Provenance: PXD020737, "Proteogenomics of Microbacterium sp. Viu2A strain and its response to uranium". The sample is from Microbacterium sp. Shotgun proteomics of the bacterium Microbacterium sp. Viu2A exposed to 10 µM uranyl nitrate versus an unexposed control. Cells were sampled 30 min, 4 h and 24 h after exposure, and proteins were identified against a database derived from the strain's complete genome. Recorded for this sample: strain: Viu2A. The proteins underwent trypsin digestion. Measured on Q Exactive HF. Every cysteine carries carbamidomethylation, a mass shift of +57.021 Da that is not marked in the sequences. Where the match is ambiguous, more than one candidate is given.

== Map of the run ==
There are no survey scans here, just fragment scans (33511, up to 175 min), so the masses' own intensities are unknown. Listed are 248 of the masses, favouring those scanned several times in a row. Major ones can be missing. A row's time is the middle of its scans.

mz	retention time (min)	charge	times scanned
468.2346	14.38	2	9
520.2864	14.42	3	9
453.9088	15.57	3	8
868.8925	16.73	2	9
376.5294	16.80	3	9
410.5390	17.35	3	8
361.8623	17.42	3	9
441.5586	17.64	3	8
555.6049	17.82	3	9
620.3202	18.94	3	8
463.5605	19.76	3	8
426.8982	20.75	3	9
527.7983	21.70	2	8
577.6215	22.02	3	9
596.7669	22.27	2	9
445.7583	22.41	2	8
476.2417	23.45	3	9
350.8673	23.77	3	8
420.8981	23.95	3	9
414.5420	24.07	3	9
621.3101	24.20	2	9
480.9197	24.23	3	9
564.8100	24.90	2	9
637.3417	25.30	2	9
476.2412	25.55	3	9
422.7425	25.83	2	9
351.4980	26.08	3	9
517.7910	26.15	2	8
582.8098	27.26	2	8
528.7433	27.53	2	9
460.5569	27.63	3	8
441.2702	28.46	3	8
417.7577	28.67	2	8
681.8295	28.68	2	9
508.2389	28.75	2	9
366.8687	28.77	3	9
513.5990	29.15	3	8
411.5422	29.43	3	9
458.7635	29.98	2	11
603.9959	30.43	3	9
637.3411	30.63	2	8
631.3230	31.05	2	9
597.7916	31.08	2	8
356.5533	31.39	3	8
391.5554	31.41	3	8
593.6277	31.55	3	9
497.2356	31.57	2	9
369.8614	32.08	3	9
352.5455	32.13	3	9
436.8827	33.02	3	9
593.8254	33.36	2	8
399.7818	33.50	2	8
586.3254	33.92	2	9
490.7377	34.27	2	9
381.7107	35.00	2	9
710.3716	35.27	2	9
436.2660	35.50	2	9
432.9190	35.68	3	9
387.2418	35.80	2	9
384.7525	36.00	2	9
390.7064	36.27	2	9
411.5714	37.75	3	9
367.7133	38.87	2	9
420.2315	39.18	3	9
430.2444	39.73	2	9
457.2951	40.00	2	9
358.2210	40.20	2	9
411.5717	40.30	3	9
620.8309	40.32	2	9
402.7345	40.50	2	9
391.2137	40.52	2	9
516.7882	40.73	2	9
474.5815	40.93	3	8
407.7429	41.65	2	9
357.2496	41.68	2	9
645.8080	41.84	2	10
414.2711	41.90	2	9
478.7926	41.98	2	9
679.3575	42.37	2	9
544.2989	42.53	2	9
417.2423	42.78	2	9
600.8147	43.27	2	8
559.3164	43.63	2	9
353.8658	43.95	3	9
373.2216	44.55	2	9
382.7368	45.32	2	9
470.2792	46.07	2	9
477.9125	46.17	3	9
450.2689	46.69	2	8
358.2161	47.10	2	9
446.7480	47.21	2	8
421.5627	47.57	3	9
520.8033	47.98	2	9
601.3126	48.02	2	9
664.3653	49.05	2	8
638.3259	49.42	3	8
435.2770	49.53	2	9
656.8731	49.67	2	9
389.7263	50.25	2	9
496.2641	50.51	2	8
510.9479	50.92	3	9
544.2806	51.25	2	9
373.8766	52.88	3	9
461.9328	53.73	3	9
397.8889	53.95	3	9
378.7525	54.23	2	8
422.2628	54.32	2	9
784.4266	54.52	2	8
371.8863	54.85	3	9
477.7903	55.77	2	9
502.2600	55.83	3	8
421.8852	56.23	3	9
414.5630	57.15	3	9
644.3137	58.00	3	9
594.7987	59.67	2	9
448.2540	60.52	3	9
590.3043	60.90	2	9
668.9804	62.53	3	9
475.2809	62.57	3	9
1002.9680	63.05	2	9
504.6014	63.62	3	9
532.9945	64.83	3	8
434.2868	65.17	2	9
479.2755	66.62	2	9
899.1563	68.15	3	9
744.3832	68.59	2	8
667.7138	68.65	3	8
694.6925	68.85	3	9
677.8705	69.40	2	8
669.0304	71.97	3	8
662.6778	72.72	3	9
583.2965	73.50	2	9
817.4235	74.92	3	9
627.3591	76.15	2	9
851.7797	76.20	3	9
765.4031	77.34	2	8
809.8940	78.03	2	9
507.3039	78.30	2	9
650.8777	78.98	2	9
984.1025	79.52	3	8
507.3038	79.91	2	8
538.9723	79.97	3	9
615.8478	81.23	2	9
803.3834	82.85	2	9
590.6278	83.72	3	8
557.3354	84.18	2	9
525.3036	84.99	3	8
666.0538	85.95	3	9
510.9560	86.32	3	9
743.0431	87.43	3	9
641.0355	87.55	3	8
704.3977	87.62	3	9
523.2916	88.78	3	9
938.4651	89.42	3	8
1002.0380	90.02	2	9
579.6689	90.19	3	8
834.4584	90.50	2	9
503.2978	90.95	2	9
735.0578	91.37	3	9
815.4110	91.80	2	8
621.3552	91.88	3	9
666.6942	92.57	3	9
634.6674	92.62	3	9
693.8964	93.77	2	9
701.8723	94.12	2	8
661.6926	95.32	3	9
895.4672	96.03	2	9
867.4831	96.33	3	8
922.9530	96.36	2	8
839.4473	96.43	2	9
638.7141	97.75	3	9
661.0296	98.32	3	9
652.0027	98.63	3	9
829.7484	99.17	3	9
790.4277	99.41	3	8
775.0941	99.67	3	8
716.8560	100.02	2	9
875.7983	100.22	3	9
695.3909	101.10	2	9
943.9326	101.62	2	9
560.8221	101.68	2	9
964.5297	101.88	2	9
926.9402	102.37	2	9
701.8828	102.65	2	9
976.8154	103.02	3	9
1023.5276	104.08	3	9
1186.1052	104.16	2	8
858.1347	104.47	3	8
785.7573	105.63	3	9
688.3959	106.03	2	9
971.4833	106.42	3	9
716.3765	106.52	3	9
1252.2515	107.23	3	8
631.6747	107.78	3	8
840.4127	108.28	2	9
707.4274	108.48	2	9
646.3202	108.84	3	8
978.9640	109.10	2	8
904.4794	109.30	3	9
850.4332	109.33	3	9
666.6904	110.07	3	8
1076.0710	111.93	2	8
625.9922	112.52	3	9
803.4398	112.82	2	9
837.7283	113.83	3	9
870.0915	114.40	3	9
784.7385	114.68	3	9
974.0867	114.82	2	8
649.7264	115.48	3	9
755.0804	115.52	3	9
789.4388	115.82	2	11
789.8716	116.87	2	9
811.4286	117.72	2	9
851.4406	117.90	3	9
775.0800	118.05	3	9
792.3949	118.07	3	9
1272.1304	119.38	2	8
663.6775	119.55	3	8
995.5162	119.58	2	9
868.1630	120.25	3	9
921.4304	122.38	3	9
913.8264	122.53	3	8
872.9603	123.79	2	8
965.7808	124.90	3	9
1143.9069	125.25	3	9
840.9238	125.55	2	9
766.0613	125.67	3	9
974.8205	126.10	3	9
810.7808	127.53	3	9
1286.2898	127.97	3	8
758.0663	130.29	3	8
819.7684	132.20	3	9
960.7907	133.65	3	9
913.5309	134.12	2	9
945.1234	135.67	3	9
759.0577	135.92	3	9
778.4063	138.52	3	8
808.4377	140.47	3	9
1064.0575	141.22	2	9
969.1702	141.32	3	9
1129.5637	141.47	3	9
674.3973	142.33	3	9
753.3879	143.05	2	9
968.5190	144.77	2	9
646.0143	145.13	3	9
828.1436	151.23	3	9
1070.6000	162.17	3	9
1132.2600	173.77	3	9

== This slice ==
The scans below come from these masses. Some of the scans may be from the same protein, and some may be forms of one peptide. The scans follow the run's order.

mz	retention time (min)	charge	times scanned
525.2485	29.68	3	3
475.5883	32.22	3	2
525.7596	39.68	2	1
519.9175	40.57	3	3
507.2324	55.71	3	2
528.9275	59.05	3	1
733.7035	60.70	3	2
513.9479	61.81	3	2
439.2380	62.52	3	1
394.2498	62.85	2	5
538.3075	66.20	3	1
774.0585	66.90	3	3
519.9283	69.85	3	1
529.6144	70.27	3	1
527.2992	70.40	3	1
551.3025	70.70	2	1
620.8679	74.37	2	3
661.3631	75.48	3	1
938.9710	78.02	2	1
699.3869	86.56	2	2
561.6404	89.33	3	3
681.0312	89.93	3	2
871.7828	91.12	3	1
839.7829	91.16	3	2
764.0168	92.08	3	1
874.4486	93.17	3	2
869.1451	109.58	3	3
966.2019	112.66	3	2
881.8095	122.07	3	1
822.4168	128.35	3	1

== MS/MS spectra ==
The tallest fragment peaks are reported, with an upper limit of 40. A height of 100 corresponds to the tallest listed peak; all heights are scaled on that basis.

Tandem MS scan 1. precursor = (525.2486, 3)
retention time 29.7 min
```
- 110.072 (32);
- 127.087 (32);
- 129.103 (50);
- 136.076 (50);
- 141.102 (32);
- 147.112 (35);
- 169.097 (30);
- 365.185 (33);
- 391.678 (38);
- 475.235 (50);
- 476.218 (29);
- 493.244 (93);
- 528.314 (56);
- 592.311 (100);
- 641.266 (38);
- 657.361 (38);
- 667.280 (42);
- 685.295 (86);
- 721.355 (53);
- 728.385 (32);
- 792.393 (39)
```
Fragment ions:
- immonium H, 110.072
- a2, 127.087
- y1-18, 129.103
- immonium Y, 136.076
- int. PA-28, 141.102
- y1, 147.112
- int. PA, 169.097
- y3, 365.185
- b7(2+), 391.678
- y4-18, 475.235
- y4-17, 476.218
- y4, 493.244
- y5-64, 528.314
- y5, 592.311
- y6-64, 657.361
- b6-18, 667.280
- b6, 685.295
- y6, 721.355
- y7, 792.393
Hits:
  GPHYETPAEVQM[Oxidation]AK - 99%
From: Purine-nucleoside phosphorylase (NMQ05_06340, A0ACD4BA13, Microbacterium maritypicum)

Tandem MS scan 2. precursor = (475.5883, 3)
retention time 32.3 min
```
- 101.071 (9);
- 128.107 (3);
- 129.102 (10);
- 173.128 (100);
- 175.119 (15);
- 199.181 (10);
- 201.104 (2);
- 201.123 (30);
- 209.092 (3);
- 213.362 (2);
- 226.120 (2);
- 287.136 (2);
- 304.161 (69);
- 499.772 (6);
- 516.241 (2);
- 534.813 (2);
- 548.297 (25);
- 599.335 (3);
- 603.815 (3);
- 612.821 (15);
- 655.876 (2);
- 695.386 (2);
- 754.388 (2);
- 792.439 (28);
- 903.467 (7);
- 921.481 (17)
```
Fragment ions:
- a2, 173.128
- y1, 175.119
- b2, 201.123
- int. PGA, 226.120
- y2-17, 287.136
- y2, 304.161
- y9(2+), 499.772
- y4, 516.241
- y10(2+), 548.297
- y11-18(2+), 603.815
- y11(2+), 612.821
- y6-17, 754.388
Hits:
  TVEPGAVVRPDER - 99%
From: Nitrate reductase (F6W70_11625, A0AAD3X235, Microbacterium maritypicum)

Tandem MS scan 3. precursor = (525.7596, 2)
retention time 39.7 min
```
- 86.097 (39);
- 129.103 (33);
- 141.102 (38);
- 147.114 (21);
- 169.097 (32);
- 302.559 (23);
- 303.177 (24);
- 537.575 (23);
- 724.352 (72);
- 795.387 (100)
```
Fragment ions:
- immonium L/I, 86.097
- y1-18, 129.103
- int. PA-28, 141.102
- y1, 147.114
- int. PA, 169.097
- y6, 724.352
- y7, 795.387
Hits:
  ASPAADDYLK - 90%
From: Metal-dependent transcriptional regulator (NMQ05_16485, A0ACD4B5F3, Microbacterium maritypicum)

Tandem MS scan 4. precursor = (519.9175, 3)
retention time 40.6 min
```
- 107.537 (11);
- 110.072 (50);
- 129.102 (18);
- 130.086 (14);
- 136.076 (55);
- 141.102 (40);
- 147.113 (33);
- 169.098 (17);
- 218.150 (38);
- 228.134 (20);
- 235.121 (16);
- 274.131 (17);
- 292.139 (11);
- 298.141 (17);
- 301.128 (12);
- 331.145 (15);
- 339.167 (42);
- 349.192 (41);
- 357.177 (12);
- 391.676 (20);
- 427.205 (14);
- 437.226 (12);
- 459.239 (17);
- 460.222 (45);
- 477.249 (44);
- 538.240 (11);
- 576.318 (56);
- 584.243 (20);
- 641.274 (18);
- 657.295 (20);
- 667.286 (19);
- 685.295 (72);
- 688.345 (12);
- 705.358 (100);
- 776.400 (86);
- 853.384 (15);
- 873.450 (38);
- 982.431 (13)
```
Against scan 1, the neutral mass is about 15.99 Da lighter. Shared peaks include scan 1's b6, b7(2+) and y1. Shifted by that mass: that scan's y3 to 349.192, y4 to 477.249, y5 to 576.318, y6 to 705.358, y7 to 776.400.
Fragment ions:
- immonium H, 110.072
- y1-18, 129.102
- y1-17, 130.086
- immonium Y, 136.076
- int. PA-28, 141.102
- y1, 147.113
- int. PA, 169.098
- y2, 218.150
- int. VQ, 228.134
- int. PH, 235.121
- b3-18, 274.131
- b3, 292.139
- int. PAE, 298.141
- int. HY, 301.128
- int. QMA, 331.145
- int. EVQ-18, 339.167
- y3, 349.192
- int. EVQ, 357.177
- b7(2+), 391.676
- y8(2+), 437.226
- y4-18, 459.239
- y4-17, 460.222
- y4, 477.249
- y5, 576.318
- b5, 584.243
- a6, 657.295
- b6-18, 667.286
- b6, 685.295
- y6-17, 688.345
- y6, 705.358
- y7, 776.400
- b8, 853.384
- y8, 873.450
- b9, 982.431
Hits:
  GPHYETPAEVQMAK - 99%
From: Purine-nucleoside phosphorylase (NMQ05_06340, A0ACD4BA13, Microbacterium maritypicum)

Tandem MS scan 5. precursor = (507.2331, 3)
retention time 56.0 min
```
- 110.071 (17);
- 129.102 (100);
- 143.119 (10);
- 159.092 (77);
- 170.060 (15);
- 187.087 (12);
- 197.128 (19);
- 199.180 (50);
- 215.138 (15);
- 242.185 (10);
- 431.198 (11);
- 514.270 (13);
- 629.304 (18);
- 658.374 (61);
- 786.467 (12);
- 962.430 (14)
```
Fragment ions:
- immonium H, 110.071
- immonium W, 159.092
- a2, 215.138
- y7(2+), 431.198
- y4, 514.270
- y5, 629.304
- y8, 962.430
Hits:
  ELWETTMDHTTR - 90%
From: DNA gyrase subunit B (gyrB, A0A4Y4B511, Microbacterium maritypicum)

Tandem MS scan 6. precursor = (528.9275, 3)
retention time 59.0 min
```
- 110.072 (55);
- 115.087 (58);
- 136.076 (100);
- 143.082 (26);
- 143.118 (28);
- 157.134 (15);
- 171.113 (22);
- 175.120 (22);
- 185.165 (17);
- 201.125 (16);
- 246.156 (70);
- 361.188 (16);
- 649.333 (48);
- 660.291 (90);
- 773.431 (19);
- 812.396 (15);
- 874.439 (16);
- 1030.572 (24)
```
Fragment ions:
- immonium H, 110.072
- immonium Y, 136.076
- y1, 175.120
- y2, 246.156
- y3, 361.188
- b6, 649.333
- y6, 660.291
- b7, 812.396
Hits:
  HVDSPLYLPSDDAR - 90%
From: Acyl-CoA thioesterase 2 (F6W70_07915, A0AAD3X4U4, Microbacterium maritypicum)

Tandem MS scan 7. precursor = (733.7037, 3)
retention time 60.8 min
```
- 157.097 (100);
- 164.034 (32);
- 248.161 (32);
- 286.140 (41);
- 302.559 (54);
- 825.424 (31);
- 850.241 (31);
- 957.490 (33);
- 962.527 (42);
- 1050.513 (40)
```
Fragment ions:
- b2, 157.097
- y2, 248.161
- b3, 286.140
- y15(2+), 825.424
- y17(2+), 957.490
- y9, 962.527
- y19(2+), 1050.513
Hits:
  VGEYTETDSVRPLGVYGQTK - 90%
From: Bifunctional dTDP-4-dehydrorhamnose 3,5-epimerase family protein/NAD(P)-dependent oxidoreductase (NMQ05_11505, A0ACD4B2H5, Microbacterium maritypicum)

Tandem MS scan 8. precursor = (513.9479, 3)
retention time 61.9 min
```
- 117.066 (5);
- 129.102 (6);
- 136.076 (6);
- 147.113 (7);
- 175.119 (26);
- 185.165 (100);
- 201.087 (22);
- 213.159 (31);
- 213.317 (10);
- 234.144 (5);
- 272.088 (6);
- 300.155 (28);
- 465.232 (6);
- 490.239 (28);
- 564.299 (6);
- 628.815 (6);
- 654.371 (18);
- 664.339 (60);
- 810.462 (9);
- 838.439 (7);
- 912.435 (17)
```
Fragment ions:
- y1, 175.119
- a2, 185.165
- int. AE, 201.087
- b2, 213.159
- int. AEV, 300.155
- y7(2+), 465.232
- y3, 490.239
- y9(2+), 564.299
- y10(2+), 628.815
- y11(2+), 664.339
- y7-17, 912.435
Hits:
  VIAEVVPARDWER - 99%
From: L-threonine 3-dehydrogenase (F6W70_09925, A0AAD3X5K5, Microbacterium maritypicum)

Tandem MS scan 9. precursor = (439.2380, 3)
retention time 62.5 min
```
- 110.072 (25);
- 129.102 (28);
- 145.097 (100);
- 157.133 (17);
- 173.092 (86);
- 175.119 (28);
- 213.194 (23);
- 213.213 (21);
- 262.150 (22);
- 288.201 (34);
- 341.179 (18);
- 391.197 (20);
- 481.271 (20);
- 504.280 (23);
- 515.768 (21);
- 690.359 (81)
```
Fragment ions:
- a2, 145.097
- b2, 173.092
- y1, 175.119
- y2, 262.150
- y3, 391.197
- y4, 504.280
- y8(2+), 515.768
- y5, 690.359
Hits:
  TALPDKWLESR - 99%
From: tRNA-dihydrouridine synthase (dusB, A0AAD4A0G5, Microbacterium maritypicum)

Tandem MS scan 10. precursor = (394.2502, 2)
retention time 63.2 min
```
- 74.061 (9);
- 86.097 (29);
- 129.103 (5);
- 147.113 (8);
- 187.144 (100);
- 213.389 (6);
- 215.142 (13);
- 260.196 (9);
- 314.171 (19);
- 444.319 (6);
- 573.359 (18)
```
Fragment ions:
- a1, 74.061
- immonium L/I, 86.097
- y1-18, 129.103
- y1, 147.113
- a2, 187.144
- b2, 215.142
- y2, 260.196
- int. LEA, 314.171
- y4, 444.319
- y5, 573.359
Hits:
  TLEALLK - 95%
From: Transcription elongation factor GreA (greA, A0A4Y4B593, Microbacterium maritypicum)

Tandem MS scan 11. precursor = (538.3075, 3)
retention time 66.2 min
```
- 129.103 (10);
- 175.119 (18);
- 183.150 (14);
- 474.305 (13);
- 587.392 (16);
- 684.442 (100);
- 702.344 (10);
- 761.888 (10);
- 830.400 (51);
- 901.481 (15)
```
Fragment ions:
- y1, 175.119
- y4, 474.305
- y5, 587.392
- y6, 684.442
- b6, 702.344
- b7, 830.400
Hits:
  SERVTEQVPLLSVR - 90%
From: ABC transporter ATP-binding protein (NMQ05_11845, A0ACD4B2I8, Microbacterium maritypicum)

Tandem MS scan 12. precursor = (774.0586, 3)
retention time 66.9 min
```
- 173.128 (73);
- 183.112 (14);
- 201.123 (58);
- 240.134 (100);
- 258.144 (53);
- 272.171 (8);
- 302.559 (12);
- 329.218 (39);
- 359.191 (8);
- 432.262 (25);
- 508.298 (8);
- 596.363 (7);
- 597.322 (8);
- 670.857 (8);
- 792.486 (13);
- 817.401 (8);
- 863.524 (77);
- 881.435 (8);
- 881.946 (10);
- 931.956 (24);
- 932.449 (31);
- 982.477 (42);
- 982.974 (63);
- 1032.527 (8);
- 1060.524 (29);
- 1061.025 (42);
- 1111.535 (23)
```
Fragment ions:
- a2, 173.128
- b2-18, 183.112
- b2, 201.123
- b3-18, 240.134
- b3, 258.144
- y2, 272.171
- int. TGVT, 359.191
- y8(2+), 432.262
- y4-17, 508.298
- y5, 596.363
- y12(2+), 597.322
- y13(2+), 670.857
- y7, 792.486
- b8, 817.401
- y8, 863.524
- y16(2+), 881.435
- y17(2+), 931.956
- y17(2+)+i, 932.449
- y18(2+), 982.477
- y18(2+)+i, 982.974
- y20(2+), 1060.524
- y20(2+)+i, 1061.025
Hits:
  VTGVTTEEYFGSADAPVAPRPR - 99%
From: Bifunctional dTDP-4-dehydrorhamnose 3,5-epimerase family protein/NAD(P)-dependent oxidoreductase (NMQ05_11505, A0ACD4B2H5, Microbacterium maritypicum)

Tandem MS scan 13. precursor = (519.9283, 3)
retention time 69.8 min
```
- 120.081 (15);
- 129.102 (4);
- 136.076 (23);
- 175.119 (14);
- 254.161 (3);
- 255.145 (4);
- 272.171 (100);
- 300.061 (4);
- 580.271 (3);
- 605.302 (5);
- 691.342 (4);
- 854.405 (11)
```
Fragment ions:
- immonium F, 120.081
- a2, 129.102
- immonium Y, 136.076
- y1, 175.119
- y2-18, 254.161
- y2-17, 255.145
- y2, 272.171
- y5, 605.302
- b7, 691.342
- b8, 854.405
Hits:
  VGKDFSGYVAFDPR - 90%
From: DUF427 domain-containing protein (F6W70_16340, A0AAD3X1X7, Microbacterium maritypicum)

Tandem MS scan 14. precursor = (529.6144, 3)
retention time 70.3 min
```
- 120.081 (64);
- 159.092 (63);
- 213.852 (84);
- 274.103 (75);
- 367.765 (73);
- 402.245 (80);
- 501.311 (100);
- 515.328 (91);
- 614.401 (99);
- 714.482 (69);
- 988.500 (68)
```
Fragment ions:
- immonium W, 159.092
- int. SDA, 274.103
- y3, 402.245
- y4, 501.311
- y5, 614.401
Hits:
  LDERSDAWLVVQR - 90%
From: 16S RNA G1207 methylase RsmC (F6W70_07080, A0A4Y4B986, Microbacterium maritypicum)

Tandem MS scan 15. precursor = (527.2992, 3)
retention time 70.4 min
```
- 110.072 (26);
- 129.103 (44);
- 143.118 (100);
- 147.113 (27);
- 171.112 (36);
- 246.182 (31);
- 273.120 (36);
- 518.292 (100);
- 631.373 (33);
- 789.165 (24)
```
Fragment ions:
- immonium H, 110.072
- y1-18, 129.103
- a2, 143.118
- y1, 147.113
- b2, 171.112
- y2, 246.182
- int. SGQ, 273.120
- y5, 518.292
- y6, 631.373
Hits:
  GIALHDITQISGQVK - 90%
From: Membrane protein (MLI01_08930, A0A4Y4B2P9, Microbacterium maritypicum)

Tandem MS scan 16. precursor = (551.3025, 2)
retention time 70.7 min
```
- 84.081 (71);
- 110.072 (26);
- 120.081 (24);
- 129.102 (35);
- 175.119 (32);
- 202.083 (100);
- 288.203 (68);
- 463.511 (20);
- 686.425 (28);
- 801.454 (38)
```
Fragment ions:
- y1, 175.119
- b2, 202.083
- y2, 288.203
- y6, 686.425
- y7, 801.454
Hits:
  SNVDALVDLR - 90%
From: Membrane protein (MLI01_08930, A0A4Y4B2P9, Microbacterium maritypicum)

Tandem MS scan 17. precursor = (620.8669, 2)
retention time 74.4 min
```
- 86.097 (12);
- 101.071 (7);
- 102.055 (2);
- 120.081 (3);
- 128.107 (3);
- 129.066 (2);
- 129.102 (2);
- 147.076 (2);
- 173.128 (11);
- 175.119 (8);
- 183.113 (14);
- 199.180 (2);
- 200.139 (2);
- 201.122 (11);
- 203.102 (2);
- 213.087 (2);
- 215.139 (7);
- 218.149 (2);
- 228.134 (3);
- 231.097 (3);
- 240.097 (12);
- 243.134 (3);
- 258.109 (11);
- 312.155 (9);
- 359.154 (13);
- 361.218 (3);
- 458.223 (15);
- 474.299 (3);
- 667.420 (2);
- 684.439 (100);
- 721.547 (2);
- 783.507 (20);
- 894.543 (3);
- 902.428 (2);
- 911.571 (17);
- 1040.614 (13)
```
Compared with scan 11, this peptide measures about 372.18 Da lighter. Recurring here: scan 11's y1, y4 and y6. Moved by the same mass: scan 11's b7 to 458.223 (b4 here).
Fragment ions:
- immonium L/I, 86.097
- immonium Q, 101.071
- immonium E, 102.055
- a2, 173.128
- y1, 175.119
- b2-18, 183.113
- int. QV-28, 200.139
- b2, 201.122
- int. TE-28, 203.102
- int. TE-18, 213.087
- int. QV, 228.134
- int. TE, 231.097
- int. EQ-18, 240.097
- int. EQ, 258.109
- b3-18, 312.155
- int. TEQ, 359.154
- y3, 361.218
- b4, 458.223
- y4, 474.299
- y6-17, 667.420
- y6, 684.439
- y7, 783.507
- y8-17, 894.543
- y8, 911.571
- y9, 1040.614
Hits:
  VTEQVPLLSVR - 99%
From: ABC transporter ATP-binding protein (NMQ05_11845, A0ACD4B2I8, Microbacterium maritypicum)

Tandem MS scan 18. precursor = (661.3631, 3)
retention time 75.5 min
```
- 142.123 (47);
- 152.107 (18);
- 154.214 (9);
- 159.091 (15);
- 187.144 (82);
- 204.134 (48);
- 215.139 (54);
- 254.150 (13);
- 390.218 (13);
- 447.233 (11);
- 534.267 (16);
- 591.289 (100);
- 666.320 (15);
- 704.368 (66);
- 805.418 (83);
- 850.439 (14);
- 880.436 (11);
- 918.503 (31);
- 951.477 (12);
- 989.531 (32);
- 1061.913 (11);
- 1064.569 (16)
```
Fragment ions:
- immonium W, 159.091
- a2, 187.144
- y2, 204.134
- b2, 215.139
- b3-18, 254.150
- y4, 447.233
- y5, 534.267
- y6, 591.289
- y7, 704.368
- y8, 805.418
- y9, 918.503
- y10, 989.531
- b10, 1064.569
Hits:
  LTGVEKHDIALTLGSGWGK - 99%
From: Purine-nucleoside phosphorylase (NMQ05_06340, A0ACD4BA13, Microbacterium maritypicum)

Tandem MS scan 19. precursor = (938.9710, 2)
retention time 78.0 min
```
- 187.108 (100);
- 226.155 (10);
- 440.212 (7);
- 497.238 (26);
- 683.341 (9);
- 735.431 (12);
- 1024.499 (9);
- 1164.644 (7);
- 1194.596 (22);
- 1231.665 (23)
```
Fragment ions:
- y2, 187.108
- int. PK, 226.155
- int. PLGGD, 440.212
- y8, 683.341
- b10, 1024.499
- b12, 1194.596
Hits:
  TGADDPKPLEAVGPLGGDPA - 60%
From: Nitrate reductase (F6W70_11625, A0AAD3X235, Microbacterium maritypicum), if the peptide is right

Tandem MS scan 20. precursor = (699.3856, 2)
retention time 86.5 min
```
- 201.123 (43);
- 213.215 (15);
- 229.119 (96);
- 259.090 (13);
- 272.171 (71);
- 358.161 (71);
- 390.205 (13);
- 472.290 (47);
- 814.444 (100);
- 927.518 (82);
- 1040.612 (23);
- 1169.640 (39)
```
Fragment ions:
- a2, 201.123
- b2, 229.119
- y2, 272.171
- b3, 358.161
- y4, 472.290
- y7, 814.444
- y8, 927.518
- y9, 1040.612
- y10, 1169.640
Hits:
  VEELLDQVSLPR - 99%
From: ABC transporter ATP-binding protein (NMQ05_11845, A0ACD4B2I8, Microbacterium maritypicum)

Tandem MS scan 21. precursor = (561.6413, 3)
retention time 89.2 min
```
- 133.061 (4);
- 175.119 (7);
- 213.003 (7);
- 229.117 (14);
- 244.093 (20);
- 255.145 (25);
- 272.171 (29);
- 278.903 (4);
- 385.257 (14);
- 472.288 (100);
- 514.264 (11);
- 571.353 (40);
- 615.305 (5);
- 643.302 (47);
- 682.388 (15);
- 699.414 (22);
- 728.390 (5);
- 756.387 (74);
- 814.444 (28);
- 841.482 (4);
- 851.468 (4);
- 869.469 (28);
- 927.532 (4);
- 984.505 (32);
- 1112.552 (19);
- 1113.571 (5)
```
Against scan 20, the neutral mass is about 285.15 Da heavier. Recurring here: that scan's y2, y4, y7 and y8. Shifted by that mass: scan 20's b2 to 514.264 (b4 here), b3 to 643.302 (b5 here).
Fragment ions:
- y1, 175.119
- int. VE, 229.117
- int. DQ, 244.093
- y2-17, 255.145
- y2, 272.171
- y3, 385.257
- y4, 472.288
- b4, 514.264
- y5, 571.353
- a5, 615.305
- b5, 643.302
- y6-17, 682.388
- y6, 699.414
- a6, 728.390
- b6, 756.387
- y7, 814.444
- a7, 841.482
- b7-18, 851.468
- b7, 869.469
- y8, 927.532
- b8, 984.505
- b9, 1112.552
Hits:
  ERVEELLDQVSLPR - 99%
From: ABC transporter ATP-binding protein (NMQ05_11845, A0ACD4B2I8, Microbacterium maritypicum)

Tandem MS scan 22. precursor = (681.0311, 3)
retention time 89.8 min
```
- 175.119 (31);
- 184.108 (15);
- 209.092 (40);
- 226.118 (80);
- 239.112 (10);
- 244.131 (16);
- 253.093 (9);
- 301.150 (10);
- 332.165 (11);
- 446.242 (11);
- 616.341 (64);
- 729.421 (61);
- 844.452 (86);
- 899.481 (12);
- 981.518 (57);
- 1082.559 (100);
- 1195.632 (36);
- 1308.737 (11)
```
Fragment ions:
- y1, 175.119
- b2-18, 226.118
- int. TH, 239.112
- b2, 244.131
- int. HD, 253.093
- b3, 301.150
- int. SML, 332.165
- y4, 446.242
- y6, 616.341
- y7, 729.421
- y8, 844.452
- y17(2+), 899.481
- y9, 981.518
- y10, 1082.559
- y11, 1195.632
- y12, 1308.737
Hits:
  DKGTSMLLITHDLGLAAER - 99%
From: ABC transporter ATP-binding protein (NMQ05_11845, A0ACD4B2I8, Microbacterium maritypicum)

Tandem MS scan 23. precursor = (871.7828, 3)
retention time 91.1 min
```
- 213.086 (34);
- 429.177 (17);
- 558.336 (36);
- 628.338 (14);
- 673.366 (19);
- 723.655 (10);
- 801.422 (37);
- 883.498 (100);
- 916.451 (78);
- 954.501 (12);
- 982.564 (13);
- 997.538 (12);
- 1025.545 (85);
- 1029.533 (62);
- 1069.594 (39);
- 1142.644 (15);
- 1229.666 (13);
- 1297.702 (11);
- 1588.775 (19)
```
Fragment ions:
- b2-17, 213.086
- y5, 558.336
- b5, 628.338
- y6, 673.366
- y7, 801.422
- y8, 916.451
- b9, 954.501
- a10, 997.538
- b10, 1025.545
- y9, 1029.533
- y11, 1229.666
- y14, 1588.775
Hits:
  TQRLEPGTAAPDFSLLDQDGNIVR - 90%
From: thioredoxin-dependent peroxiredoxin (bcp, A0AAJ5SGC8, Microbacterium maritypicum)

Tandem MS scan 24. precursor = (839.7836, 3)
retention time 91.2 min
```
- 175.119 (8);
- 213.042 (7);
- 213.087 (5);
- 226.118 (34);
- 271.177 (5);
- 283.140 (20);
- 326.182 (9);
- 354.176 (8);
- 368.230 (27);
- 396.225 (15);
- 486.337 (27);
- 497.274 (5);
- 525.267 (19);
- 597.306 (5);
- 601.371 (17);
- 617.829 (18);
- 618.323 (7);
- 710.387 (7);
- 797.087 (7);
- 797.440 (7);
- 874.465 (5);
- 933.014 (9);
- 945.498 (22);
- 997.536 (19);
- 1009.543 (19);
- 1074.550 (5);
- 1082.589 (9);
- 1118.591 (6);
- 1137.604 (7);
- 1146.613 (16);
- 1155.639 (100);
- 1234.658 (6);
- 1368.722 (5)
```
Fragment ions:
- y1, 175.119
- int. PD, 213.087
- b3, 226.118
- y2-17, 271.177
- b4, 283.140
- a5, 326.182
- b5, 354.176
- int. PGAGL, 396.225
- y4, 486.337
- int. PGAGLE, 525.267
- y5, 601.371
- y8, 874.465
- y17(2+), 933.014
- y9, 945.498
- y18(2+), 997.536
- y20(2+), 1082.589
- y22(2+), 1146.613
- y11, 1155.639
Hits:
  GAPGAGLELVERPDPIAGTDDVVIR - 90%
From: L-threonine 3-dehydrogenase (F6W70_09925, A0AAD3X5K5, Microbacterium maritypicum)

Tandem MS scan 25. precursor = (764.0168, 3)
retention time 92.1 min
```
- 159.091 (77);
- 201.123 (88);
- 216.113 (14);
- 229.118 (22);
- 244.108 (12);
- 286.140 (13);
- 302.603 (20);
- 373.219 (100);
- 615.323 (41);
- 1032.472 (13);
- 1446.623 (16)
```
Fragment ions:
- immonium W, 159.091
- a2, 201.123
- int. GW-28, 216.113
- b2, 229.118
- int. GW, 244.108
- b3, 286.140
- y3, 373.219
- int. PFRVD, 615.323
Hits:
  DLGWTDEQQDDPFRVDPTR - 60%
From: Glycerophosphoryl diester phosphodiesterase membrane domain-containing protein (MLI01_15000, A0A4Y4B459, Microbacterium maritypicum), if the peptide is right

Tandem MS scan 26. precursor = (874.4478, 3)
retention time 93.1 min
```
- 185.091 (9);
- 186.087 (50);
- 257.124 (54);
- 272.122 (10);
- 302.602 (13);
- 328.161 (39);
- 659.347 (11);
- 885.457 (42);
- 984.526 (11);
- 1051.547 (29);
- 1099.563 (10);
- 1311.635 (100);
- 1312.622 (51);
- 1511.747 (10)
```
Fragment ions:
- b2, 186.087
- b3, 257.124
- b4, 328.161
- y7, 885.457
- y8, 984.526
- y9, 1099.563
- y11, 1311.635
- y13, 1511.747
Hits:
  NAAALGLTNVNASLPDDVPEHVTFR - 90%
From: 16S RNA G1207 methylase RsmC (F6W70_07080, A0A4Y4B986, Microbacterium maritypicum)

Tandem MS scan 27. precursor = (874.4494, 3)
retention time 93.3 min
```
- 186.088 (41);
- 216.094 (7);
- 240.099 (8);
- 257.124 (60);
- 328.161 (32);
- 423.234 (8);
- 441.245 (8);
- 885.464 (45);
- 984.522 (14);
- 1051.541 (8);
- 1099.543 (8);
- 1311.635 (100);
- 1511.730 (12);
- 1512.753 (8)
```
Same precursor as scan 26 and at about the same time. Recurring here: that scan's b2, b3, b4, y7, y8, y9, y11 and y13.
Fragment ions:
- b2, 186.088
- b3-17, 240.099
- b3, 257.124
- b4, 328.161
- y3, 423.234
- b5, 441.245
- y7, 885.464
- y8, 984.522
- y9, 1099.543
- y11, 1311.635
- y13, 1511.730
Hits:
  NAAALGLTNVNASLPDDVPEHVTFR - 90%
From: 16S RNA G1207 methylase RsmC (F6W70_07080, A0A4Y4B986, Microbacterium maritypicum)

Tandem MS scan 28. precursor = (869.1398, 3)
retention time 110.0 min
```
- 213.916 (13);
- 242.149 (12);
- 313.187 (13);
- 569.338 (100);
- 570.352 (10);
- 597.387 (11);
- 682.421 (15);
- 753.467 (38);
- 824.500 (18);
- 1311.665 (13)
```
Fragment ions:
- b2, 242.149
- b3, 313.187
- y5, 569.338
- y6, 682.421
- y7, 753.467
- y8, 824.500
- b12, 1311.665
Hits:
  IQAVVEDRGIETIEDLAAIPPTVR - 90%
From: ABC transporter ATP-binding protein (NMQ05_11845, A0ACD4B2I8, Microbacterium maritypicum)

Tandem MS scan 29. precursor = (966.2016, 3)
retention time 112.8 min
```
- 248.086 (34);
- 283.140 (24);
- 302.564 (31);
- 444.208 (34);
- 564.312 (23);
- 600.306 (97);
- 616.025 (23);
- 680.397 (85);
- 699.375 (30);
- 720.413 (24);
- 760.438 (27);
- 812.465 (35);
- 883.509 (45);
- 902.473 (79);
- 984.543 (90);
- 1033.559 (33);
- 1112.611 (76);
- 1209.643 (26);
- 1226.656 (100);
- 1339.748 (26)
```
Fragment ions:
- y2, 248.086
- int. PQG, 283.140
- y4, 444.208
- int. PIPQGA, 564.312
- y5, 600.306
- b7, 680.397
- y6, 699.375
- y7, 812.465
- y8, 883.509
- y9, 984.543
- b11, 1033.559
- y11, 1112.611
- y12-17, 1209.643
- y12, 1226.656
- y13, 1339.748
Hits:
  TATPVPIPQGAPVAVSAINGATAIVRPVND - 90%
From: Membrane protein (MLI01_08930, A0A4Y4B2P9, Microbacterium maritypicum)

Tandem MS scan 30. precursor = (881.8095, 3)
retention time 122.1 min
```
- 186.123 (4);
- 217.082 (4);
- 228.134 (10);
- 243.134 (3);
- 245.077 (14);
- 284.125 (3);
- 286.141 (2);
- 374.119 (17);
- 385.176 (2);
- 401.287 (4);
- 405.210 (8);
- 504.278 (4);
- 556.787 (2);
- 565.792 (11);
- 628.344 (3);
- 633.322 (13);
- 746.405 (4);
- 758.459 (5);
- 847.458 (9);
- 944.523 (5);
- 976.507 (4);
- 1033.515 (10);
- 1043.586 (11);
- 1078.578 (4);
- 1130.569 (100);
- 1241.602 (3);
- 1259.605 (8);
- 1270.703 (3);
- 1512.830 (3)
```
Fragment ions:
- b2, 186.123
- int. LN, 228.134
- int. LE, 243.134
- int. EPG, 284.125
- int. GEV, 286.141
- y3, 405.210
- y4, 504.278
- y10-18(2+), 556.787
- y10(2+), 565.792
- b6-17, 628.344
- y5, 633.322
- y6, 746.405
- b7, 758.459
- y7, 847.458
- b9, 944.523
- y8, 976.507
- y9, 1033.515
- b10, 1043.586
- y10, 1130.569
- y11-18, 1241.602
- y11, 1259.605
- b12, 1270.703
- b14, 1512.830
Hits:
  GKVFNVIGEVLNLEPGETIEVTER as its M+1 isotope - 90%
From: F0F1 ATP synthase subunit beta (atpD, A0ACD4B2A3, Microbacterium maritypicum)

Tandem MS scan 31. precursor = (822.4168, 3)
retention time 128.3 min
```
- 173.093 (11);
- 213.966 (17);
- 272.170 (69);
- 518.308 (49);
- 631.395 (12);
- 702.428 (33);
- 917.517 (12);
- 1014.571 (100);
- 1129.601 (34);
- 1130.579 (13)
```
Fragment ions:
- int. TA, 173.093
- y2, 272.170
- y4, 518.308
- y5, 631.395
- y6, 702.428
- y8, 917.517
- y9, 1014.571
- y10, 1129.601
Hits:
  EGPSFGTVFTAEIDPSQAIFVPR - 90%
From: Bifunctional dTDP-4-dehydrorhamnose 3,5-epimerase family protein/NAD(P)-dependent oxidoreductase (NMQ05_11505, A0ACD4B2H5, Microbacterium maritypicum)

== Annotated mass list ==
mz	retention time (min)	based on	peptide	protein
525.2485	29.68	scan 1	GPHYETPAEVQM[Oxidation]AK	Purine-nucleoside phosphorylase (A0ACD4BA13)
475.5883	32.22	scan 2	TVEPGAVVRPDER	Nitrate reductase (A0AAD3X235)
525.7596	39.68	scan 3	ASPAADDYLK	Metal-dependent transcriptional regulator (A0ACD4B5F3)
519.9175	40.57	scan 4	GPHYETPAEVQMAK	Purine-nucleoside phosphorylase (A0ACD4BA13)
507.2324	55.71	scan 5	ELWETTMDHTTR	gyrB
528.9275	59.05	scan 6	HVDSPLYLPSDDAR	Acyl-CoA thioesterase 2 (A0AAD3X4U4)
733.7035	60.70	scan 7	VGEYTETDSVRPLGVYGQTK	Bifunctional dTDP-4-dehydrorhamnose 3,5-epimerase family protein/NAD(P)-dependent oxidoreductase (A0ACD4B2H5)
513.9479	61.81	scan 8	VIAEVVPARDWER	L-threonine 3-dehydrogenase (A0AAD3X5K5)
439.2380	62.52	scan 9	TALPDKWLESR	dusB
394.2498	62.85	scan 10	TLEALLK	greA
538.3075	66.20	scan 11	SERVTEQVPLLSVR	ABC transporter ATP-binding protein (A0ACD4B2I8)
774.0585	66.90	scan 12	VTGVTTEEYFGSADAPVAPRPR	Bifunctional dTDP-4-dehydrorhamnose 3,5-epimerase family protein/NAD(P)-dependent oxidoreductase (A0ACD4B2H5)
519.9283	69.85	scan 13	VGKDFSGYVAFDPR	DUF427 domain-containing protein (A0AAD3X1X7)
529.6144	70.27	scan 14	LDERSDAWLVVQR	16S RNA G1207 methylase RsmC (A0A4Y4B986)
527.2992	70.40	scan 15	GIALHDITQISGQVK	Membrane protein (A0A4Y4B2P9)
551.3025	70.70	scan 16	SNVDALVDLR	Membrane protein (A0A4Y4B2P9)
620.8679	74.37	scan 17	VTEQVPLLSVR	ABC transporter ATP-binding protein (A0ACD4B2I8)
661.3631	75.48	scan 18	LTGVEKHDIALTLGSGWGK	Purine-nucleoside phosphorylase (A0ACD4BA13)
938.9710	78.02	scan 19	TGADDPKPLEAVGPLGGDPA (uncertain)	Nitrate reductase (A0AAD3X235), if the peptide is right
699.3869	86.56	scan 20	VEELLDQVSLPR	ABC transporter ATP-binding protein (A0ACD4B2I8)
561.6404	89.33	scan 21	ERVEELLDQVSLPR	ABC transporter ATP-binding protein (A0ACD4B2I8)
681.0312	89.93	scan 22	DKGTSMLLITHDLGLAAER	ABC transporter ATP-binding protein (A0ACD4B2I8)
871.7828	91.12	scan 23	TQRLEPGTAAPDFSLLDQDGNIVR	bcp
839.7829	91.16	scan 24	GAPGAGLELVERPDPIAGTDDVVIR	L-threonine 3-dehydrogenase (A0AAD3X5K5)
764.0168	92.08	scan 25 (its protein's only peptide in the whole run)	DLGWTDEQQDDPFRVDPTR (uncertain)	Glycerophosphoryl diester phosphodiesterase membrane domain-containing protein (A0A4Y4B459), if the peptide is right (rests on one peptide)
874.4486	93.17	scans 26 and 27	NAAALGLTNVNASLPDDVPEHVTFR	16S RNA G1207 methylase RsmC (A0A4Y4B986)
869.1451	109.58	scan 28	IQAVVEDRGIETIEDLAAIPPTVR	ABC transporter ATP-binding protein (A0ACD4B2I8)
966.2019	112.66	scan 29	TATPVPIPQGAPVAVSAINGATAIVRPVND	Membrane protein (A0A4Y4B2P9)
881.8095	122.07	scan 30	GKVFNVIGEVLNLEPGETIEVTER as its M+1 isotope	atpD
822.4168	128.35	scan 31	EGPSFGTVFTAEIDPSQAIFVPR	Bifunctional dTDP-4-dehydrorhamnose 3,5-epimerase family protein/NAD(P)-dependent oxidoreductase (A0ACD4B2H5)

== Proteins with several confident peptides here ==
- Scans 1, 4 and 18: 2 peptides of Purine-nucleoside phosphorylase (NMQ05_06340, A0ACD4BA13, Microbacterium maritypicum). These scans cover residues 30-48 and 194-207 of its 277 residues.
- Scans 7, 12 and 31: 3 peptides of Bifunctional dTDP-4-dehydrorhamnose 3,5-epimerase family protein/NAD(P)-dependent oxidoreductase (NMQ05_11505, A0ACD4B2H5, Microbacterium maritypicum). These scans cover residues 94-116, 296-315 and 419-440 of its 469 residues.
- Scans 8 and 24: 2 peptides of L-threonine 3-dehydrogenase (F6W70_09925, A0AAD3X5K5, Microbacterium maritypicum). These scans cover residues 7-31 and 315-327 of its 347 residues.
- Scans 11, 17, 20, 21, 22 and 28: 6 peptides of ABC transporter ATP-binding protein (NMQ05_11845, A0ACD4B2I8, Microbacterium maritypicum). These scans cover residues 2-15, 211-229, 274-297 and 421-434 of its 557 residues.
- Scans 14, 26 and 27: 2 peptides of 16S RNA G1207 methylase RsmC (F6W70_07080, A0A4Y4B986, Microbacterium maritypicum). These scans cover residues 102-126 and 152-164 of its 213 residues.
- Scans 15, 16 and 29: 3 peptides of Membrane protein (MLI01_08930, A0A4Y4B2P9, Microbacterium maritypicum). These scans cover residues 93-117 and 128-157 of its 157 residues.